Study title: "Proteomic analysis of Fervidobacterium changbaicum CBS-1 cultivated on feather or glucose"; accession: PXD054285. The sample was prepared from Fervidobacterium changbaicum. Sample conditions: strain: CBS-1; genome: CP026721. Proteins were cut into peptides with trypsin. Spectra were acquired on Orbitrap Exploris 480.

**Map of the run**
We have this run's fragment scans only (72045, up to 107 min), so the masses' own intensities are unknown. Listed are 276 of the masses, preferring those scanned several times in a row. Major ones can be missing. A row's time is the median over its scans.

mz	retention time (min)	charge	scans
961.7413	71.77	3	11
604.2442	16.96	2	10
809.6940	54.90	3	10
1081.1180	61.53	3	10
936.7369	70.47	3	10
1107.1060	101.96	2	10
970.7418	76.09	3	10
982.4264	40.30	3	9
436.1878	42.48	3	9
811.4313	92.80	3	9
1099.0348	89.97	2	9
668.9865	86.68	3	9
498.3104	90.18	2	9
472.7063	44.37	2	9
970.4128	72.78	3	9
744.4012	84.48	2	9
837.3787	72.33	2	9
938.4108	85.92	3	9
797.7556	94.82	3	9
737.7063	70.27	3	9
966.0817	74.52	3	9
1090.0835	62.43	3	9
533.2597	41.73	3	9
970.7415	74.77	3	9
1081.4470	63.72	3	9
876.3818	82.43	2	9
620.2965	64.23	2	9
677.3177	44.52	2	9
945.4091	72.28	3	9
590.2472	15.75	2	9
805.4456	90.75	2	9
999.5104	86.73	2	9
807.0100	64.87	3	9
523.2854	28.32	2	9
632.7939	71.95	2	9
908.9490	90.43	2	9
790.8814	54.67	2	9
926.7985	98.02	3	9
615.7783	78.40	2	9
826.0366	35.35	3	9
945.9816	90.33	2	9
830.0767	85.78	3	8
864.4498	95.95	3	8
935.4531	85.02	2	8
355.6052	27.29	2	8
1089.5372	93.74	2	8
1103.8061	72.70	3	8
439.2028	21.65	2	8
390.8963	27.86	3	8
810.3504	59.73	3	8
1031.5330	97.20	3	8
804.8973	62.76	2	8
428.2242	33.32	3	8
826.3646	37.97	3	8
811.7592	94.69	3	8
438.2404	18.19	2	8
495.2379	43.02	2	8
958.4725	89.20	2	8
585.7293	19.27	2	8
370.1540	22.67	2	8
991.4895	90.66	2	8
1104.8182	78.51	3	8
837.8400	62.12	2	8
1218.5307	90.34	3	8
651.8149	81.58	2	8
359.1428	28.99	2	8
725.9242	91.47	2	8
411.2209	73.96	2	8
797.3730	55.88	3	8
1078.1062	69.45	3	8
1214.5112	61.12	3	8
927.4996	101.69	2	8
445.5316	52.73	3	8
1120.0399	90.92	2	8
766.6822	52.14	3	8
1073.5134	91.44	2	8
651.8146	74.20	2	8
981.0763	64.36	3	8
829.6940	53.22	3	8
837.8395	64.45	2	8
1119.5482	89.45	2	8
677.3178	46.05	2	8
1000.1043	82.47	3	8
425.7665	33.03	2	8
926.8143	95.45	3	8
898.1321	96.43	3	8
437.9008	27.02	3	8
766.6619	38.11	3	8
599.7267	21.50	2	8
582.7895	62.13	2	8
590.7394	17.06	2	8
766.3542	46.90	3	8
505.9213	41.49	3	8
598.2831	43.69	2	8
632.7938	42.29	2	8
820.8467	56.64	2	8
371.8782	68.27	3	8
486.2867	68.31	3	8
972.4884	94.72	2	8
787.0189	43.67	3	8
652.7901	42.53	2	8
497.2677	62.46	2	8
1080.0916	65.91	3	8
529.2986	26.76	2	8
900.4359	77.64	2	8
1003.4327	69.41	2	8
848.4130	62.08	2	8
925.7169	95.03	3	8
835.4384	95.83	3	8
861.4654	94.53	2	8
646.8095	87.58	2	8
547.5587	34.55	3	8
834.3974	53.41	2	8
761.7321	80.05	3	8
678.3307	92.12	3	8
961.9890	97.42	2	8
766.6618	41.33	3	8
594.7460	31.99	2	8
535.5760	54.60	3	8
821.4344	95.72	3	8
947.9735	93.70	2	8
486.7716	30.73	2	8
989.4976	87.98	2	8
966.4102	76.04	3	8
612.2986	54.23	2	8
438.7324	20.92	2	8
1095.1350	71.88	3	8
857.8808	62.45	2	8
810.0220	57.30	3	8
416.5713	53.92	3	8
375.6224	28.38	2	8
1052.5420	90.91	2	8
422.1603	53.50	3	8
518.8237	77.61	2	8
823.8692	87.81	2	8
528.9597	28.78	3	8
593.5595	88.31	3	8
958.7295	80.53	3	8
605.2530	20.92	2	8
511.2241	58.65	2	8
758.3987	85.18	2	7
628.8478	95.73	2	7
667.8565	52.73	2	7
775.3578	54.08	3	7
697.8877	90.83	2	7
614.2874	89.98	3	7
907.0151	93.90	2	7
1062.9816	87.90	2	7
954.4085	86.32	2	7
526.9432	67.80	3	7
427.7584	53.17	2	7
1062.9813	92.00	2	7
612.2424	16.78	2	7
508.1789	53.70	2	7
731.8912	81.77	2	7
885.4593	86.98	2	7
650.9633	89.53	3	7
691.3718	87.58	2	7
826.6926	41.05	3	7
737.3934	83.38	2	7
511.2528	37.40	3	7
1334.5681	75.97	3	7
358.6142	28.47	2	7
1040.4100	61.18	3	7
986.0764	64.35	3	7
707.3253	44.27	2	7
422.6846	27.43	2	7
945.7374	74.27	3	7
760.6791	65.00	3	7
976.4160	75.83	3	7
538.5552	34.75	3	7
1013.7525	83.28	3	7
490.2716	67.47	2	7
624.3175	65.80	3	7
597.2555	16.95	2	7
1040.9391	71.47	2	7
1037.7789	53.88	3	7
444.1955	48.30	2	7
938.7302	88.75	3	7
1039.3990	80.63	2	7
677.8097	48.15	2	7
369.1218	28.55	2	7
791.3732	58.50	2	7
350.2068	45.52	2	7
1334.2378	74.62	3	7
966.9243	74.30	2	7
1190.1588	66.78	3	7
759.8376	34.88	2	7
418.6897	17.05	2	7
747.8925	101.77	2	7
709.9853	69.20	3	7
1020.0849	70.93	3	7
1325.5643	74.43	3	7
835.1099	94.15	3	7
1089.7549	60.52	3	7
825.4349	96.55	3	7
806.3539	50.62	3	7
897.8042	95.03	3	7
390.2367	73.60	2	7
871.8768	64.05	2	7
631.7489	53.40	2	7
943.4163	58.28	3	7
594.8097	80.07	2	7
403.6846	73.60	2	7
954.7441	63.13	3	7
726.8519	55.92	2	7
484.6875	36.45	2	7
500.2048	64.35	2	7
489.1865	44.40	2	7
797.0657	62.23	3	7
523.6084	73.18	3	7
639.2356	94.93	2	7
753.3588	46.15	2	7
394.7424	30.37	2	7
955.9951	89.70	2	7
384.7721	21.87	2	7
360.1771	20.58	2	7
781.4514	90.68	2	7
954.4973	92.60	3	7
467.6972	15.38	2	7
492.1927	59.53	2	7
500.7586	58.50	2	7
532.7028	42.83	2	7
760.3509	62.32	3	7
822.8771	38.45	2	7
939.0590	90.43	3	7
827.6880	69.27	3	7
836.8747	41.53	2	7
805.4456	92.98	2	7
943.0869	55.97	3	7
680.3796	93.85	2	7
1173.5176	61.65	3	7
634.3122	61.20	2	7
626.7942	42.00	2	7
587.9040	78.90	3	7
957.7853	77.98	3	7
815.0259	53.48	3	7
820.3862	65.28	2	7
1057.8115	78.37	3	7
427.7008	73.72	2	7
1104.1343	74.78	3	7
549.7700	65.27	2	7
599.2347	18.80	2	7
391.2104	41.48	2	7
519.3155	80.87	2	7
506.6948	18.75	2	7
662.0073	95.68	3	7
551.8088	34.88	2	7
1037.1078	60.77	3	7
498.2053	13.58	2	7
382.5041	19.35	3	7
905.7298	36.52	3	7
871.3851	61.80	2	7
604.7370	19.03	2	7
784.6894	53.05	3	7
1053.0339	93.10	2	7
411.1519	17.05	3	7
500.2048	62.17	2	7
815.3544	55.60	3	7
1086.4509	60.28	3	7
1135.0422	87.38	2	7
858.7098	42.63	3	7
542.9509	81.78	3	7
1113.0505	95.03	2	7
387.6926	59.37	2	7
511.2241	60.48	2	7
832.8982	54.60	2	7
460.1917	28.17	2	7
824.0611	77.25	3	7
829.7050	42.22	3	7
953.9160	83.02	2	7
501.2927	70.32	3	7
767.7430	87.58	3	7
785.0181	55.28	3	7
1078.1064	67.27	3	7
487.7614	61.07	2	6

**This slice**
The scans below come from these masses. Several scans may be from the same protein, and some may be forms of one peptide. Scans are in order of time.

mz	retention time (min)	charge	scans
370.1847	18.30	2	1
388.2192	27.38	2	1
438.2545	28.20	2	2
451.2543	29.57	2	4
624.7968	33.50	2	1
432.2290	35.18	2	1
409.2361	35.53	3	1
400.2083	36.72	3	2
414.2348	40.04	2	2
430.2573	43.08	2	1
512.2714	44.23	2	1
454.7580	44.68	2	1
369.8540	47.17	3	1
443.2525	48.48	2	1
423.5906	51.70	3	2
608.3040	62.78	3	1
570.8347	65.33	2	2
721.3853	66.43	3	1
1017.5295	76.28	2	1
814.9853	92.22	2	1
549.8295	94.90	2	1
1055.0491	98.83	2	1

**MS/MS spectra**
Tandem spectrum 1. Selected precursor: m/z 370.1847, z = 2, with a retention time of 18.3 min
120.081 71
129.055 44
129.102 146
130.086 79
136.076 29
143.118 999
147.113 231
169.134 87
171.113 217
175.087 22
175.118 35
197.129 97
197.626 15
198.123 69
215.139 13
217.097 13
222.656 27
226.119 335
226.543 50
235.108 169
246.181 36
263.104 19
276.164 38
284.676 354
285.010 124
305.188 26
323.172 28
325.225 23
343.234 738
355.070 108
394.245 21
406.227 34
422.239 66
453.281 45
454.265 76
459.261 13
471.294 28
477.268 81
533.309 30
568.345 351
Leading candidate: DFATGTK, 55% / something unlisted, 45%
From: Phosphoglycerate kinase (pgk, A0ABX5QUW8), if the peptide is right
Peak labels:
- y1, 147.113
- a2, 235.108
- y1-H2O, 129.102
- y5, 477.268
- y1-NH3, 130.086
- imm. F, 120.081
- y4, 406.227
- y3, 305.188
- b2, 263.104
- y5-H2O, 459.261

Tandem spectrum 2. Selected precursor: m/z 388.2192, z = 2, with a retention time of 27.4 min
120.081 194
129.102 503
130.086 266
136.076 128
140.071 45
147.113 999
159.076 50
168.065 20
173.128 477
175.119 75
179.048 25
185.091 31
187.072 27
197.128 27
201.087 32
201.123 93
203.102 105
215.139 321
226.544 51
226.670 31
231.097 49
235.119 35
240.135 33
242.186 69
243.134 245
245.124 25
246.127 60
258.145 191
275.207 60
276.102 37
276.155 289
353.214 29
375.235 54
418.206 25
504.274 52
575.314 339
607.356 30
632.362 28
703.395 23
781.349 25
Leading candidate: SIAELSR, 60% / something unlisted, 40%
From: ATP-binding protein (CBS1_08685, A0ABX5QTC7), if the peptide is right
Peak labels:
- a2, 173.128
- y5, 575.314
- b2, 201.123
- y1, 175.119
- y3, 375.235
- y4, 504.274
- y2-NH3, 245.124

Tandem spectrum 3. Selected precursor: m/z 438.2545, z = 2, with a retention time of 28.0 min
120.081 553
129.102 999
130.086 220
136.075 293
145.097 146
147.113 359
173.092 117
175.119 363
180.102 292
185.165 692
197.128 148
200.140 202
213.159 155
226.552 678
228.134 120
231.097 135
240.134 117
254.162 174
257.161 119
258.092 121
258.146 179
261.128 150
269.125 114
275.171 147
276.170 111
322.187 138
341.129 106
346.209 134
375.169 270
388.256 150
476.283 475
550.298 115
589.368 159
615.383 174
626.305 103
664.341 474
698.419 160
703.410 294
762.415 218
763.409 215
Leading candidate: IM[Oxidation]NIIQK, 99%
From: ATP-binding protein (CBS1_08685, A0ABX5QTC7)
Peak labels:
- y1-H2O, 129.102
- y1, 147.113
- b3, 375.169
- y1-NH3, 130.086
- y6, 762.415
- y2-NH3, 258.146
- y5, 615.383
- y6-CH4SO, 698.419
- y3, 388.256
- b2, 261.128
- b2-CH4SO, 197.128
- y2, 275.171
- y2-H2O, 257.161

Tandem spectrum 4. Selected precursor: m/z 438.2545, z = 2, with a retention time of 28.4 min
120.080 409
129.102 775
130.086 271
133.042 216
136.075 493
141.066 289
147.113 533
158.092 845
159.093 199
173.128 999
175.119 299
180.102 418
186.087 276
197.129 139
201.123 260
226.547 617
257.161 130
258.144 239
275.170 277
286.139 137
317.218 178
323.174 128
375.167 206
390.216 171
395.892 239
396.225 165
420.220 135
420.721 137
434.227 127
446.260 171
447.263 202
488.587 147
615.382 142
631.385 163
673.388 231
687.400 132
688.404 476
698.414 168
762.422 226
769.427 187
Same precursor as scan 3 and at about the same time. Shared peaks include scan 3's b3, y1, y2, y5 and y6.
Leading candidate: IM[Oxidation]NIIQK, 99%
From: ATP-binding protein (CBS1_08685, A0ABX5QTC7)
Peak labels:
- y1-H2O, 129.102
- y1, 147.113
- y2, 275.170
- y1-NH3, 130.086
- y2-NH3, 258.144
- y6, 762.422
- b3, 375.167
- y6-CH4SO, 698.414
- y5, 615.382
- b2-CH4SO, 197.129
- y2-H2O, 257.161

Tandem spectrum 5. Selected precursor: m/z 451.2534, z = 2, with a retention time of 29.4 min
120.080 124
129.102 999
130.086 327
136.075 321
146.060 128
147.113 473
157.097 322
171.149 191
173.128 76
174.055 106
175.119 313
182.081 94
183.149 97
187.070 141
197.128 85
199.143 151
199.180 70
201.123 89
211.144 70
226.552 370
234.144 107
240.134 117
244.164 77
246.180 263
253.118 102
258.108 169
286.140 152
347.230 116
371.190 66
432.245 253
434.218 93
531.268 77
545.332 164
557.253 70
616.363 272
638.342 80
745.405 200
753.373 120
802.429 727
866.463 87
Leading candidate: VGEALGEVK, 99%
Peak labels:
- a2, 129.102
- y8, 802.429
- y1, 147.113
- y1-NH3, 130.086
- b2, 157.097
- y6, 616.363
- y2, 246.180
- y4, 432.245
- y7, 745.405
- internal-GEA, 258.108
- y5, 545.332
- b3, 286.140
- internal-GE, 187.070
- internal-GEAL, 371.190

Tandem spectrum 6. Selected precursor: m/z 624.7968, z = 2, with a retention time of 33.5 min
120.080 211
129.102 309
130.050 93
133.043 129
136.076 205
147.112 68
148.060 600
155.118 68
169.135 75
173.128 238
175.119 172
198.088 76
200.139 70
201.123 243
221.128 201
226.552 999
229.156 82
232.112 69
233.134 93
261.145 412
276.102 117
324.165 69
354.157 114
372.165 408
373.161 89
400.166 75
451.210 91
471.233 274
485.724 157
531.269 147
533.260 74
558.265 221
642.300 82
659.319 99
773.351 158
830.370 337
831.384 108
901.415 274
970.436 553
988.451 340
Leading candidate: FSHVSTGGGASLE, 99%
From: Phosphoglycerate kinase (pgk, A0ABX5QUW8)
Peak labels:
- y1, 148.060
- b11-H2O, 970.436
- y2, 261.145
- b3, 372.165
- b11, 988.451
- b9, 830.370
- b10, 901.415
- b4, 471.233
- internal-SL, 201.123
- internal-SL-CO, 173.128
- b5, 558.265
- imm. F, 120.080
- b8, 773.351
- b11-H2O++, 485.724
- b3-H2O, 354.157
- b6, 659.319
- y1-H2O, 130.050
- b10++, 451.210
- y6, 533.260
- internal-SHV, 324.165

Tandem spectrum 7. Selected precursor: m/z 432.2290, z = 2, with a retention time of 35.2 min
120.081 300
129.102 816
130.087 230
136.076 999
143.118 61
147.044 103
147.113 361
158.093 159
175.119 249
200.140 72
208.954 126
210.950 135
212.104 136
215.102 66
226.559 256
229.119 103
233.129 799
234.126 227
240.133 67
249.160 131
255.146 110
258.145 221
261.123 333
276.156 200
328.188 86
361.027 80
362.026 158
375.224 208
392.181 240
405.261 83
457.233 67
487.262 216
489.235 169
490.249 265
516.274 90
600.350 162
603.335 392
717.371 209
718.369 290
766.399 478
Leading candidate: PYIDVEK, 90%
Peak labels:
- imm. Y, 136.076
- y1-H2O, 129.102
- a2, 233.129
- y6, 766.399
- y5, 603.335
- y1, 147.113
- b2, 261.123
- y4, 490.249
- internal-YID, 392.181
- y1-NH3, 130.087
- y2-H2O, 258.145
- y3, 375.224
- y2, 276.156
- b4, 489.235
- internal-ID, 229.119
- internal-IDV, 328.188
- internal-IDVE, 457.233
- internal-DV, 215.102

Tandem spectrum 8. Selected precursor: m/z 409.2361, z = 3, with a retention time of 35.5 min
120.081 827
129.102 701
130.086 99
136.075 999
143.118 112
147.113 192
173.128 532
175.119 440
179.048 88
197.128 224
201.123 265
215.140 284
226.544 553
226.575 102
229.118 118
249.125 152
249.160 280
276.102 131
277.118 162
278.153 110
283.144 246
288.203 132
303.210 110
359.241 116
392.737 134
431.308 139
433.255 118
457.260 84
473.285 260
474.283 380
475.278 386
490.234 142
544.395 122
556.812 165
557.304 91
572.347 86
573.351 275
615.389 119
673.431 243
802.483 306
Leading candidate: LYFEELKKR, 99%
From: ATP-binding protein (CBS1_08685, A0ABX5QTC7)
Peak labels:
- imm. Y, 136.075
- imm. F, 120.081
- y1, 175.119
- y7++, 475.278
- y6, 802.483
- a2, 249.160
- y5, 673.431
- y8++, 556.812
- internal-FE, 277.118
- internal-FE-CO, 249.125
- y3, 431.308
- y6-H2O++, 392.737
- y4, 544.395
- y2, 303.210

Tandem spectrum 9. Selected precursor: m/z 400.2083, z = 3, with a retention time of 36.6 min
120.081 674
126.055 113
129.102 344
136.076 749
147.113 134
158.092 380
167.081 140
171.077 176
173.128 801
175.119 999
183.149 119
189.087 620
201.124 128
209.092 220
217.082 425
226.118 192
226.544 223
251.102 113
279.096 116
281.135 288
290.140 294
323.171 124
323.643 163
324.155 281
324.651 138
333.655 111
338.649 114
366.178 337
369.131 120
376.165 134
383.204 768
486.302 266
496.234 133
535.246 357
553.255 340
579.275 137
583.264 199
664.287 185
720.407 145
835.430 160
Leading candidate: SLYDSFPNKK, 85% / something unlisted, 15%
From: ATP-binding protein (CBS1_08685, A0ABX5QTC7)
Peak labels:
- a2, 173.128
- imm. Y, 136.076
- imm. F, 120.081
- y1-H2O, 129.102
- y4, 486.302
- y7, 835.430
- y6, 720.407
- y1, 147.113
- b2, 201.124

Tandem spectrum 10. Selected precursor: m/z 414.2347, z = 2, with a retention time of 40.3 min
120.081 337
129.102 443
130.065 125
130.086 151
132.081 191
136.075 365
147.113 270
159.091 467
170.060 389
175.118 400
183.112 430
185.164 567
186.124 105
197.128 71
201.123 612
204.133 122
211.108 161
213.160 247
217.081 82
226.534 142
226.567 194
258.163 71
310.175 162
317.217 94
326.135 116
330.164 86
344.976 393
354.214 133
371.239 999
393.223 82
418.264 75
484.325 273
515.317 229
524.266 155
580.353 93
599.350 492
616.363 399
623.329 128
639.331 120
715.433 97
Leading candidate: DIDLPVR, 98%
From: ATP-binding protein (CBS1_08685, A0ABX5QTC7)
Peak labels:
- y3, 371.239
- a2, 201.123
- y5, 599.350
- y1, 175.118
- y4, 484.325
- b2-H2O, 211.108
- y3-NH3, 354.214
- b3-H2O, 326.135

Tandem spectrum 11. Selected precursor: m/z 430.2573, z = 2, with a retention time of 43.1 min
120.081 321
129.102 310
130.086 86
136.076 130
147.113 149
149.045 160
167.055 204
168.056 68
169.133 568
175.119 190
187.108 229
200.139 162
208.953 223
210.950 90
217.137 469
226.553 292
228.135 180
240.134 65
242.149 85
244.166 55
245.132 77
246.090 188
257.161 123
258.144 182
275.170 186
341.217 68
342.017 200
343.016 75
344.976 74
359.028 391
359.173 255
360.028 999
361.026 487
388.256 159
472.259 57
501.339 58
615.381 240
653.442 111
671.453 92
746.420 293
Relative to scan 3, this peptide measures about 15.99 Da lighter. Recurring here: scan 3's y1, y2, y3 and y5. Moved by the same mass: that scan's b2 to 245.132, b3 to 359.173, y6 to 746.420.
Leading candidate: IMNIIQK, 99%
From: ATP-binding protein (CBS1_08685, A0ABX5QTC7)
Peak labels:
- a2, 217.137
- y1-H2O, 129.102
- y6, 746.420
- b3, 359.173
- y5, 615.381
- y2, 275.170
- y2-NH3, 258.144
- y3, 388.256
- y1, 147.113
- y2-H2O, 257.161
- y1-NH3, 130.086
- b2, 245.132
- internal-NII, 341.217
- y4, 501.339
- b4, 472.259

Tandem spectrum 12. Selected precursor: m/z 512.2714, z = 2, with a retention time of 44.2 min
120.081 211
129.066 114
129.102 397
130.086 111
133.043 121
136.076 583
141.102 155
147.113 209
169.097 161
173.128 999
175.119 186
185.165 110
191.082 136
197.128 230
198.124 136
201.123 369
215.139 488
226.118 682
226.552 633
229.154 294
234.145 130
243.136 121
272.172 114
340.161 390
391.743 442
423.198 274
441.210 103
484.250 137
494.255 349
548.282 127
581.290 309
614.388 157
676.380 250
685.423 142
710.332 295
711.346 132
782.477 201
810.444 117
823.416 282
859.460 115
Leading candidate: SLIESPYSK, 95%
From: ATP-binding protein (CBS1_08685, A0ABX5QTC7)
Peak labels:
- a2, 173.128
- imm. Y, 136.076
- y1-H2O, 129.102
- b2, 201.123
- y4, 494.255
- y5, 581.290
- y6, 710.332
- y7, 823.416
- y1, 147.113
- y2, 234.145
- y1-NH3, 130.086

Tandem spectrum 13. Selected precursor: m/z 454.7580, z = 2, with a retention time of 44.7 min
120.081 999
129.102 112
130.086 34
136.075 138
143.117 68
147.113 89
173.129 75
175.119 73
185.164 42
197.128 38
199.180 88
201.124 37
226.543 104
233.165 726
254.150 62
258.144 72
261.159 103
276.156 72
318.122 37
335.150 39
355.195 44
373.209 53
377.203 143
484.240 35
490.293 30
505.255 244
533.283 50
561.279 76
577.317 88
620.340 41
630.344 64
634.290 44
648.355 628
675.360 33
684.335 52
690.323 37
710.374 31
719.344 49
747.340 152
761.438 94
Leading candidate: FIASLTEK, 99%
From: Phosphoglycerate kinase (pgk, A0ABX5QUW8)
Peak labels:
- imm. F, 120.081
- a2, 233.165
- y6, 648.355
- y3, 377.203
- y1-H2O, 129.102
- b2, 261.159
- y7, 761.438
- y1, 147.113
- y5, 577.317
- internal-SL-CO, 173.129
- y2, 276.156
- y2-H2O, 258.144
- y6-H2O, 630.344
- internal-ASLT, 373.209
- internal-SL, 201.124
- y1-NH3, 130.086

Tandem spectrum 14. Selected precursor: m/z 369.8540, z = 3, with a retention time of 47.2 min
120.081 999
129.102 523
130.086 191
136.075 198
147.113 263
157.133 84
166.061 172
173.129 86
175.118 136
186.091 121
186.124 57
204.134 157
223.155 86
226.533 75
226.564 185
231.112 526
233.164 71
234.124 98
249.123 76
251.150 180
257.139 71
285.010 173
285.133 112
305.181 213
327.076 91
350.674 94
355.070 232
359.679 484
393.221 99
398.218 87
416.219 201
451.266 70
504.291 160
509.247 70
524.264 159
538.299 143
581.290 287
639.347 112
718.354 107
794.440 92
Leading candidate: EFIHFETGK, 99%
From: ATP-binding protein (CBS1_08685, A0ABX5QTC7)
Peak labels:
- imm. F, 120.081
- y1-H2O, 129.102
- y6++, 359.679
- y5, 581.290
- y1, 147.113
- y3, 305.181
- y7++, 416.219
- y1-NH3, 130.086
- internal-IH, 251.150
- y2, 204.134
- internal-HF, 285.133
- y6, 718.354
- y6-H2O++, 350.674
- internal-FIH, 398.218
- internal-IH-CO, 223.155
- a2, 249.123
- internal-HF-CO, 257.139
- b4-H2O, 509.247
- y2-H2O, 186.124

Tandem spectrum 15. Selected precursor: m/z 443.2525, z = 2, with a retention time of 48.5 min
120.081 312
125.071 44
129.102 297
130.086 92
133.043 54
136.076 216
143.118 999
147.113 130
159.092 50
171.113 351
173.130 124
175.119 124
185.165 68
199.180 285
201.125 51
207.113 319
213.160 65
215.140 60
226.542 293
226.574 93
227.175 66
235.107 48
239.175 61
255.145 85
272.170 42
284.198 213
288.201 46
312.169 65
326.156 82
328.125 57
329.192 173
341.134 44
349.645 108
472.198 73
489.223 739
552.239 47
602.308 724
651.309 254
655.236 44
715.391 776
Leading candidate: GILLC[Carbamidomethyl]GPR, 99%
From: ATP-binding protein (CBS1_08685, A0ABX5QTC7)
Peak labels:
- a2, 143.118
- y6, 715.391
- y4, 489.223
- y5, 602.308
- b2, 171.113
- internal-IL-CO, 199.180
- b3, 284.198
- y3, 329.192
- y1, 175.119
- y2-NH3, 255.145
- y4-NH3, 472.198
- internal-IL, 227.175
- y3-NH3, 312.169
- imm. C(cam), 133.043
- y2, 272.170

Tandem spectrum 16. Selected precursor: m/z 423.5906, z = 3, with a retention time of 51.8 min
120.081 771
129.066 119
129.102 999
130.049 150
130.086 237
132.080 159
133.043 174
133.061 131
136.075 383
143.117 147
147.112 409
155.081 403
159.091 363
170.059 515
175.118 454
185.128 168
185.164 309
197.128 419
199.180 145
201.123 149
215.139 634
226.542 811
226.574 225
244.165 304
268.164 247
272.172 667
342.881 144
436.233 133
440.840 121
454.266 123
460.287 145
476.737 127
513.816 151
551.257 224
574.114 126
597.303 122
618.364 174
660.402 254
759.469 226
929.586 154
Leading candidate: ELPGIVSIANKK, 99%
From: Phosphoglycerate kinase (pgk, A0ABX5QUW8)
Peak labels:
- y1-H2O, 129.102
- a2, 215.139
- y1, 147.112
- y6, 660.402
- y1-NH3, 130.086
- y7, 759.469
- y10++, 513.816
- y4, 460.287
- y10+++, 342.881

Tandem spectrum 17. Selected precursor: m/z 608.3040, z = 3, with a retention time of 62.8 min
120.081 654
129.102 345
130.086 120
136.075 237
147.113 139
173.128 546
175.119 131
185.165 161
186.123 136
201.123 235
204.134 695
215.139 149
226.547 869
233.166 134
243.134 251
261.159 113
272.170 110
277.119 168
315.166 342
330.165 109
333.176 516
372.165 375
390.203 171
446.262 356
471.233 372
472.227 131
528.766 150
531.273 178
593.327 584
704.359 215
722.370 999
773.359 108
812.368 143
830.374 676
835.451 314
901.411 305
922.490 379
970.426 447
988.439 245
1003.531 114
Compared with scan 6, the neutral mass is about 574.31 Da heavier. The peaks in common include that scan's b3, b4, b8, b9, b10 and b11. Shifted by that mass: scan 6's y1 to 722.370 (y6 here), y2 to 835.451 (y7 here).
Leading candidate: FSHVSTGGGASLEFLEGK, 99%
From: Phosphoglycerate kinase (pgk, A0ABX5QUW8)
Peak labels:
- y6, 722.370
- y2, 204.134
- b9, 830.374
- imm. F, 120.081
- y5, 593.327
- internal-SL-CO, 173.128
- y3, 333.176
- b11-H2O, 970.426
- y8, 922.490
- b3, 372.165
- b4, 471.233
- y4, 446.262
- y1-H2O, 129.102
- y3-H2O, 315.166
- y7, 835.451
- b10, 901.411
- internal-LE, 243.134
- b11, 988.439
- internal-SL, 201.123
- y6-H2O, 704.359
- internal-LEF, 390.203
- internal-EF, 277.119
- internal-LE-CO, 215.139
- b9-H2O, 812.368
- y1, 147.113
- y2-H2O, 186.123
- internal-FL-CO, 233.166
- y1-NH3, 130.086
- internal-FL, 261.159
- b6++, 330.165
- b8, 773.359

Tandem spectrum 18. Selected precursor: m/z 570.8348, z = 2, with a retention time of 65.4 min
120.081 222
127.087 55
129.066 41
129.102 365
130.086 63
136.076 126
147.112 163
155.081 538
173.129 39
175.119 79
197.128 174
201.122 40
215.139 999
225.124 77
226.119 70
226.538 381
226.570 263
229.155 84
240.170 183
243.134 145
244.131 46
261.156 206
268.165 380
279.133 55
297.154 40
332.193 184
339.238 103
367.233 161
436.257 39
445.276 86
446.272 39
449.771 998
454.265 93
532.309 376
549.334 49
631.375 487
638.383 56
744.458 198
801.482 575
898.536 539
Against scan 16, the neutral mass is about 128.09 Da lighter. The peaks in common include scan 16's y1. Shifted by that mass, divided by the ion's charge: that scan's y4 to 332.193 (y3 here), y6 to 532.309 (y5 here), y7 to 631.375 (y6 here), y10++ to 449.771 (y9++ here).
Leading candidate: ELPGIVSIANK, 99%
From: Phosphoglycerate kinase (pgk, A0ABX5QUW8)
Peak labels:
- a2, 215.139
- y9++, 449.771
- y8, 801.482
- y9, 898.536
- internal-PG, 155.081
- y6, 631.375
- internal-LPG, 268.165
- y5, 532.309
- y1-H2O, 129.102
- y2, 261.156
- y7, 744.458
- y3, 332.193
- y1, 147.112
- internal-PGIV, 367.233
- b2, 243.134
- internal-PGIVS, 454.265
- y4, 445.276
- b2-H2O, 225.124
- y1-NH3, 130.086
- internal-PG-CO, 127.087
- y2-NH3, 244.131
- internal-SI, 201.122
- internal-SI-CO, 173.129

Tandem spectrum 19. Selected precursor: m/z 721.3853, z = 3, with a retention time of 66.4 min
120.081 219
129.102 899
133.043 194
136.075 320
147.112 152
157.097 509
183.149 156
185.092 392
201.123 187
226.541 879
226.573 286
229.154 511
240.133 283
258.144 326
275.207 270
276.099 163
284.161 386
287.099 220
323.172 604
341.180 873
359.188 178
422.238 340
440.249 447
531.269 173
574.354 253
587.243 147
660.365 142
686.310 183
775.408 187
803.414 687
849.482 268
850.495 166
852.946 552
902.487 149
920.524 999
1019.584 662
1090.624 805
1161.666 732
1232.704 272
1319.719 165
Leading candidate: GVTTVVGGGDSAAAVAQFGLEKK, 99%
From: Phosphoglycerate kinase (pgk, A0ABX5QUW8)
Peak labels:
- y8, 920.524
- a2, 129.102
- b4-H2O, 341.180
- y10, 1090.624
- y11, 1161.666
- y17++, 803.414
- y9, 1019.584
- y18++, 852.946
- b2, 157.097
- b5-H2O, 440.249
- b3, 258.144
- b3-H2O, 240.133
- y12, 1232.704
- y2, 275.207
- y7, 849.482
- y5, 574.354
- internal-GGGD, 287.099
- imm. F, 120.081
- internal-VT, 201.123
- b4, 359.188
- y13, 1319.719
- y1, 147.112
- y19++, 902.487
- y13++, 660.365

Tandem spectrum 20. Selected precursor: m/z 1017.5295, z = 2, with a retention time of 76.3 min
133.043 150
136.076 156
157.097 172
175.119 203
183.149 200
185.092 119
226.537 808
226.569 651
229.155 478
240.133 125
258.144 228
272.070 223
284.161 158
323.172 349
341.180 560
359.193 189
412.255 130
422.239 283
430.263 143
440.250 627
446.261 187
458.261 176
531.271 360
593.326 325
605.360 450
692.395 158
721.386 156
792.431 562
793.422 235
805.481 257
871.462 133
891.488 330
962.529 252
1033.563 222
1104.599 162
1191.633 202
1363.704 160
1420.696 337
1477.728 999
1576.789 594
Against scan 19, this peptide measures about 128.09 Da lighter. Recurring here: that scan's b2, b3 and b4. Moved by the same mass: scan 19's y5 to 446.261 (y4 here), y7 to 721.386 (y6 here), y8 to 792.431 (y7 here), y9 to 891.488 (y8 here), y10 to 962.529 (y9 here).
Leading candidate: GVTTVVGGGDSAAAVAQFGLEK, 99%
From: Phosphoglycerate kinase (pgk, A0ABX5QUW8)
Peak labels:
- y16, 1477.728
- b5-H2O, 440.250
- y17, 1576.789
- y7, 792.431
- b4-H2O, 341.180
- y15, 1420.696
- y8, 891.488
- y5, 593.326
- y9, 962.529
- b3, 258.144
- y10, 1033.563
- y12, 1191.633
- b4, 359.193
- y4, 446.261
- b5, 458.261
- b2, 157.097
- y11, 1104.599
- y6, 721.386
- a5, 430.263
- b3-H2O, 240.133

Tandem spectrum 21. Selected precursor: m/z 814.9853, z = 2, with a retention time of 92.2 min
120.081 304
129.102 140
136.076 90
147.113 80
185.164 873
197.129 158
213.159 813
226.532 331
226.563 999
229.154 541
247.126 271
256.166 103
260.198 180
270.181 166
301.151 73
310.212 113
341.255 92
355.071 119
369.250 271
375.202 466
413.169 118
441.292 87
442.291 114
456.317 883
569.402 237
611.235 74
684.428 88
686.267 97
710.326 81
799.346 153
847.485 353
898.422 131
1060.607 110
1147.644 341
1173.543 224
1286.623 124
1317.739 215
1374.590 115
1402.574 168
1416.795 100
Leading candidate: VIVGISNVYDIPVIK, 99%
From: Type II/IV secretion system protein (CBS1_00875, A0ABX5QV20)
Peak labels:
- y4, 456.317
- a2, 185.164
- b2, 213.159
- y7, 847.485
- y10, 1147.644
- b4, 369.250
- y5, 569.402
- y12, 1317.739
- y2, 260.198
- internal-IVG, 270.181
- internal-PV, 197.129
- y1-H2O, 129.102
- internal-IPV, 310.212
- y9, 1060.607
- y13, 1416.795
- y3-H2O, 341.255
- imm. Y, 136.076
- y6, 684.428
- y1, 147.113
- internal-SNV, 301.151

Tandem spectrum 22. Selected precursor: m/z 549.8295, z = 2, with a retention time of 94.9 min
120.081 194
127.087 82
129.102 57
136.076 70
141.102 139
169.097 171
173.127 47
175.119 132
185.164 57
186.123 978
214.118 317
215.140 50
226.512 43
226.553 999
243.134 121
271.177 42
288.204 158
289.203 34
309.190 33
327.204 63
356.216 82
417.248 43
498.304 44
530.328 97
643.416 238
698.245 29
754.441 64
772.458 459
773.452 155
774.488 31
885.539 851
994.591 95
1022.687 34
Leading candidate: NVLELLELR, 99%
From: ATP-binding protein (CBS1_08685, A0ABX5QTC7)
Peak labels:
- a2, 186.123
- y7, 885.539
- y6, 772.458
- b2, 214.118
- y5, 643.416
- y2, 288.204
- y1, 175.119
- internal-LE, 243.134
- y4, 530.328
- internal-LEL, 356.216
- y6-H2O, 754.441
- b3, 327.204
- internal-LE-CO, 215.140
- y3, 417.248
- y2-NH3, 271.177
- b3-H2O, 309.190

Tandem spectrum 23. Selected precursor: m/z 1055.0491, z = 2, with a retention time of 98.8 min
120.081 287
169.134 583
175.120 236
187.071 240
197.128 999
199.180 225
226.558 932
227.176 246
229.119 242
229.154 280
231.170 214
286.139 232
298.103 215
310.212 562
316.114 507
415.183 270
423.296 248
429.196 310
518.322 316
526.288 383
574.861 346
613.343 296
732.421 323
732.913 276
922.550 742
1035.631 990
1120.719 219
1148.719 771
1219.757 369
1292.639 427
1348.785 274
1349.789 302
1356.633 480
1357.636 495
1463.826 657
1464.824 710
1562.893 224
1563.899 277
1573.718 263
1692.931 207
Leading candidate: ILPVITDPFSSELSDISM[Oxidation]K at M+1, 60% / something unlisted, 40%
From: ATP-binding protein (CBS1_08685, A0ABX5QTC7), if the peptide is right
Peak labels:
- y12 13C, 1357.636
- y12, 1356.633
- y12-CH4SO, 1292.639
- imm. F, 120.081
- b4, 423.296
- b2, 227.176
- a2, 199.180

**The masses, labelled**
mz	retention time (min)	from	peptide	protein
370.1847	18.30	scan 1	DFATGTK (uncertain)	pgk, if the peptide is right
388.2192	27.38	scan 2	SIAELSR (uncertain)	ATP-binding protein (A0ABX5QTC7), if the peptide is right
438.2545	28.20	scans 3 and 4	IM[Oxidation]NIIQK	ATP-binding protein (A0ABX5QTC7)
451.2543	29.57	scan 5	VGEALGEVK	-
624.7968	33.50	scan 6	FSHVSTGGGASLE	pgk
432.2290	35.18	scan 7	PYIDVEK	-
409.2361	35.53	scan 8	LYFEELKKR	ATP-binding protein (A0ABX5QTC7)
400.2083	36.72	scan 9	SLYDSFPNKK	ATP-binding protein (A0ABX5QTC7)
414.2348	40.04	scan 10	DIDLPVR	ATP-binding protein (A0ABX5QTC7)
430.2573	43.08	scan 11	IMNIIQK	ATP-binding protein (A0ABX5QTC7)
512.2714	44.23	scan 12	SLIESPYSK	ATP-binding protein (A0ABX5QTC7)
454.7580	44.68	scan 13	FIASLTEK	pgk
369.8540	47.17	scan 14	EFIHFETGK	ATP-binding protein (A0ABX5QTC7)
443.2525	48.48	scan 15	GILLC[Carbamidomethyl]GPR	ATP-binding protein (A0ABX5QTC7)
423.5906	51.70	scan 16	ELPGIVSIANKK	pgk
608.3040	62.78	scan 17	FSHVSTGGGASLEFLEGK	pgk
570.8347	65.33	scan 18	ELPGIVSIANK	pgk
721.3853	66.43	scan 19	GVTTVVGGGDSAAAVAQFGLEKK	pgk
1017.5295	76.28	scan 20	GVTTVVGGGDSAAAVAQFGLEK	pgk
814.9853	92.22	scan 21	VIVGISNVYDIPVIK	Type II/IV secretion system protein (A0ABX5QV20)
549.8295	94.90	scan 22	NVLELLELR	ATP-binding protein (A0ABX5QTC7)
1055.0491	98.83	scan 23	ILPVITDPFSSELSDISM[Oxidation]K at M+1 (uncertain)	ATP-binding protein (A0ABX5QTC7), if the peptide is right

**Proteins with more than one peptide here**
- Scans 3, 4, 8, 9, 10, 11, 12, 14, 15 and 22: 8 peptides of ATP-binding protein (CBS1_08685, A0ABX5QTC7). These scans cover residues 5-13, 27-35, 40-47, 110-119, 153-161, 212-218, 289-297 and 371-377 of its 389 residues. Scans 2 and 23 may belong here too.
- Scans 6, 13, 16, 17, 18, 19 and 20: 7 peptides of Phosphoglycerate kinase (pgk, A0ABX5QUW8). These scans cover residues 338-398 of its 399 residues. Scan 1 may belong here too.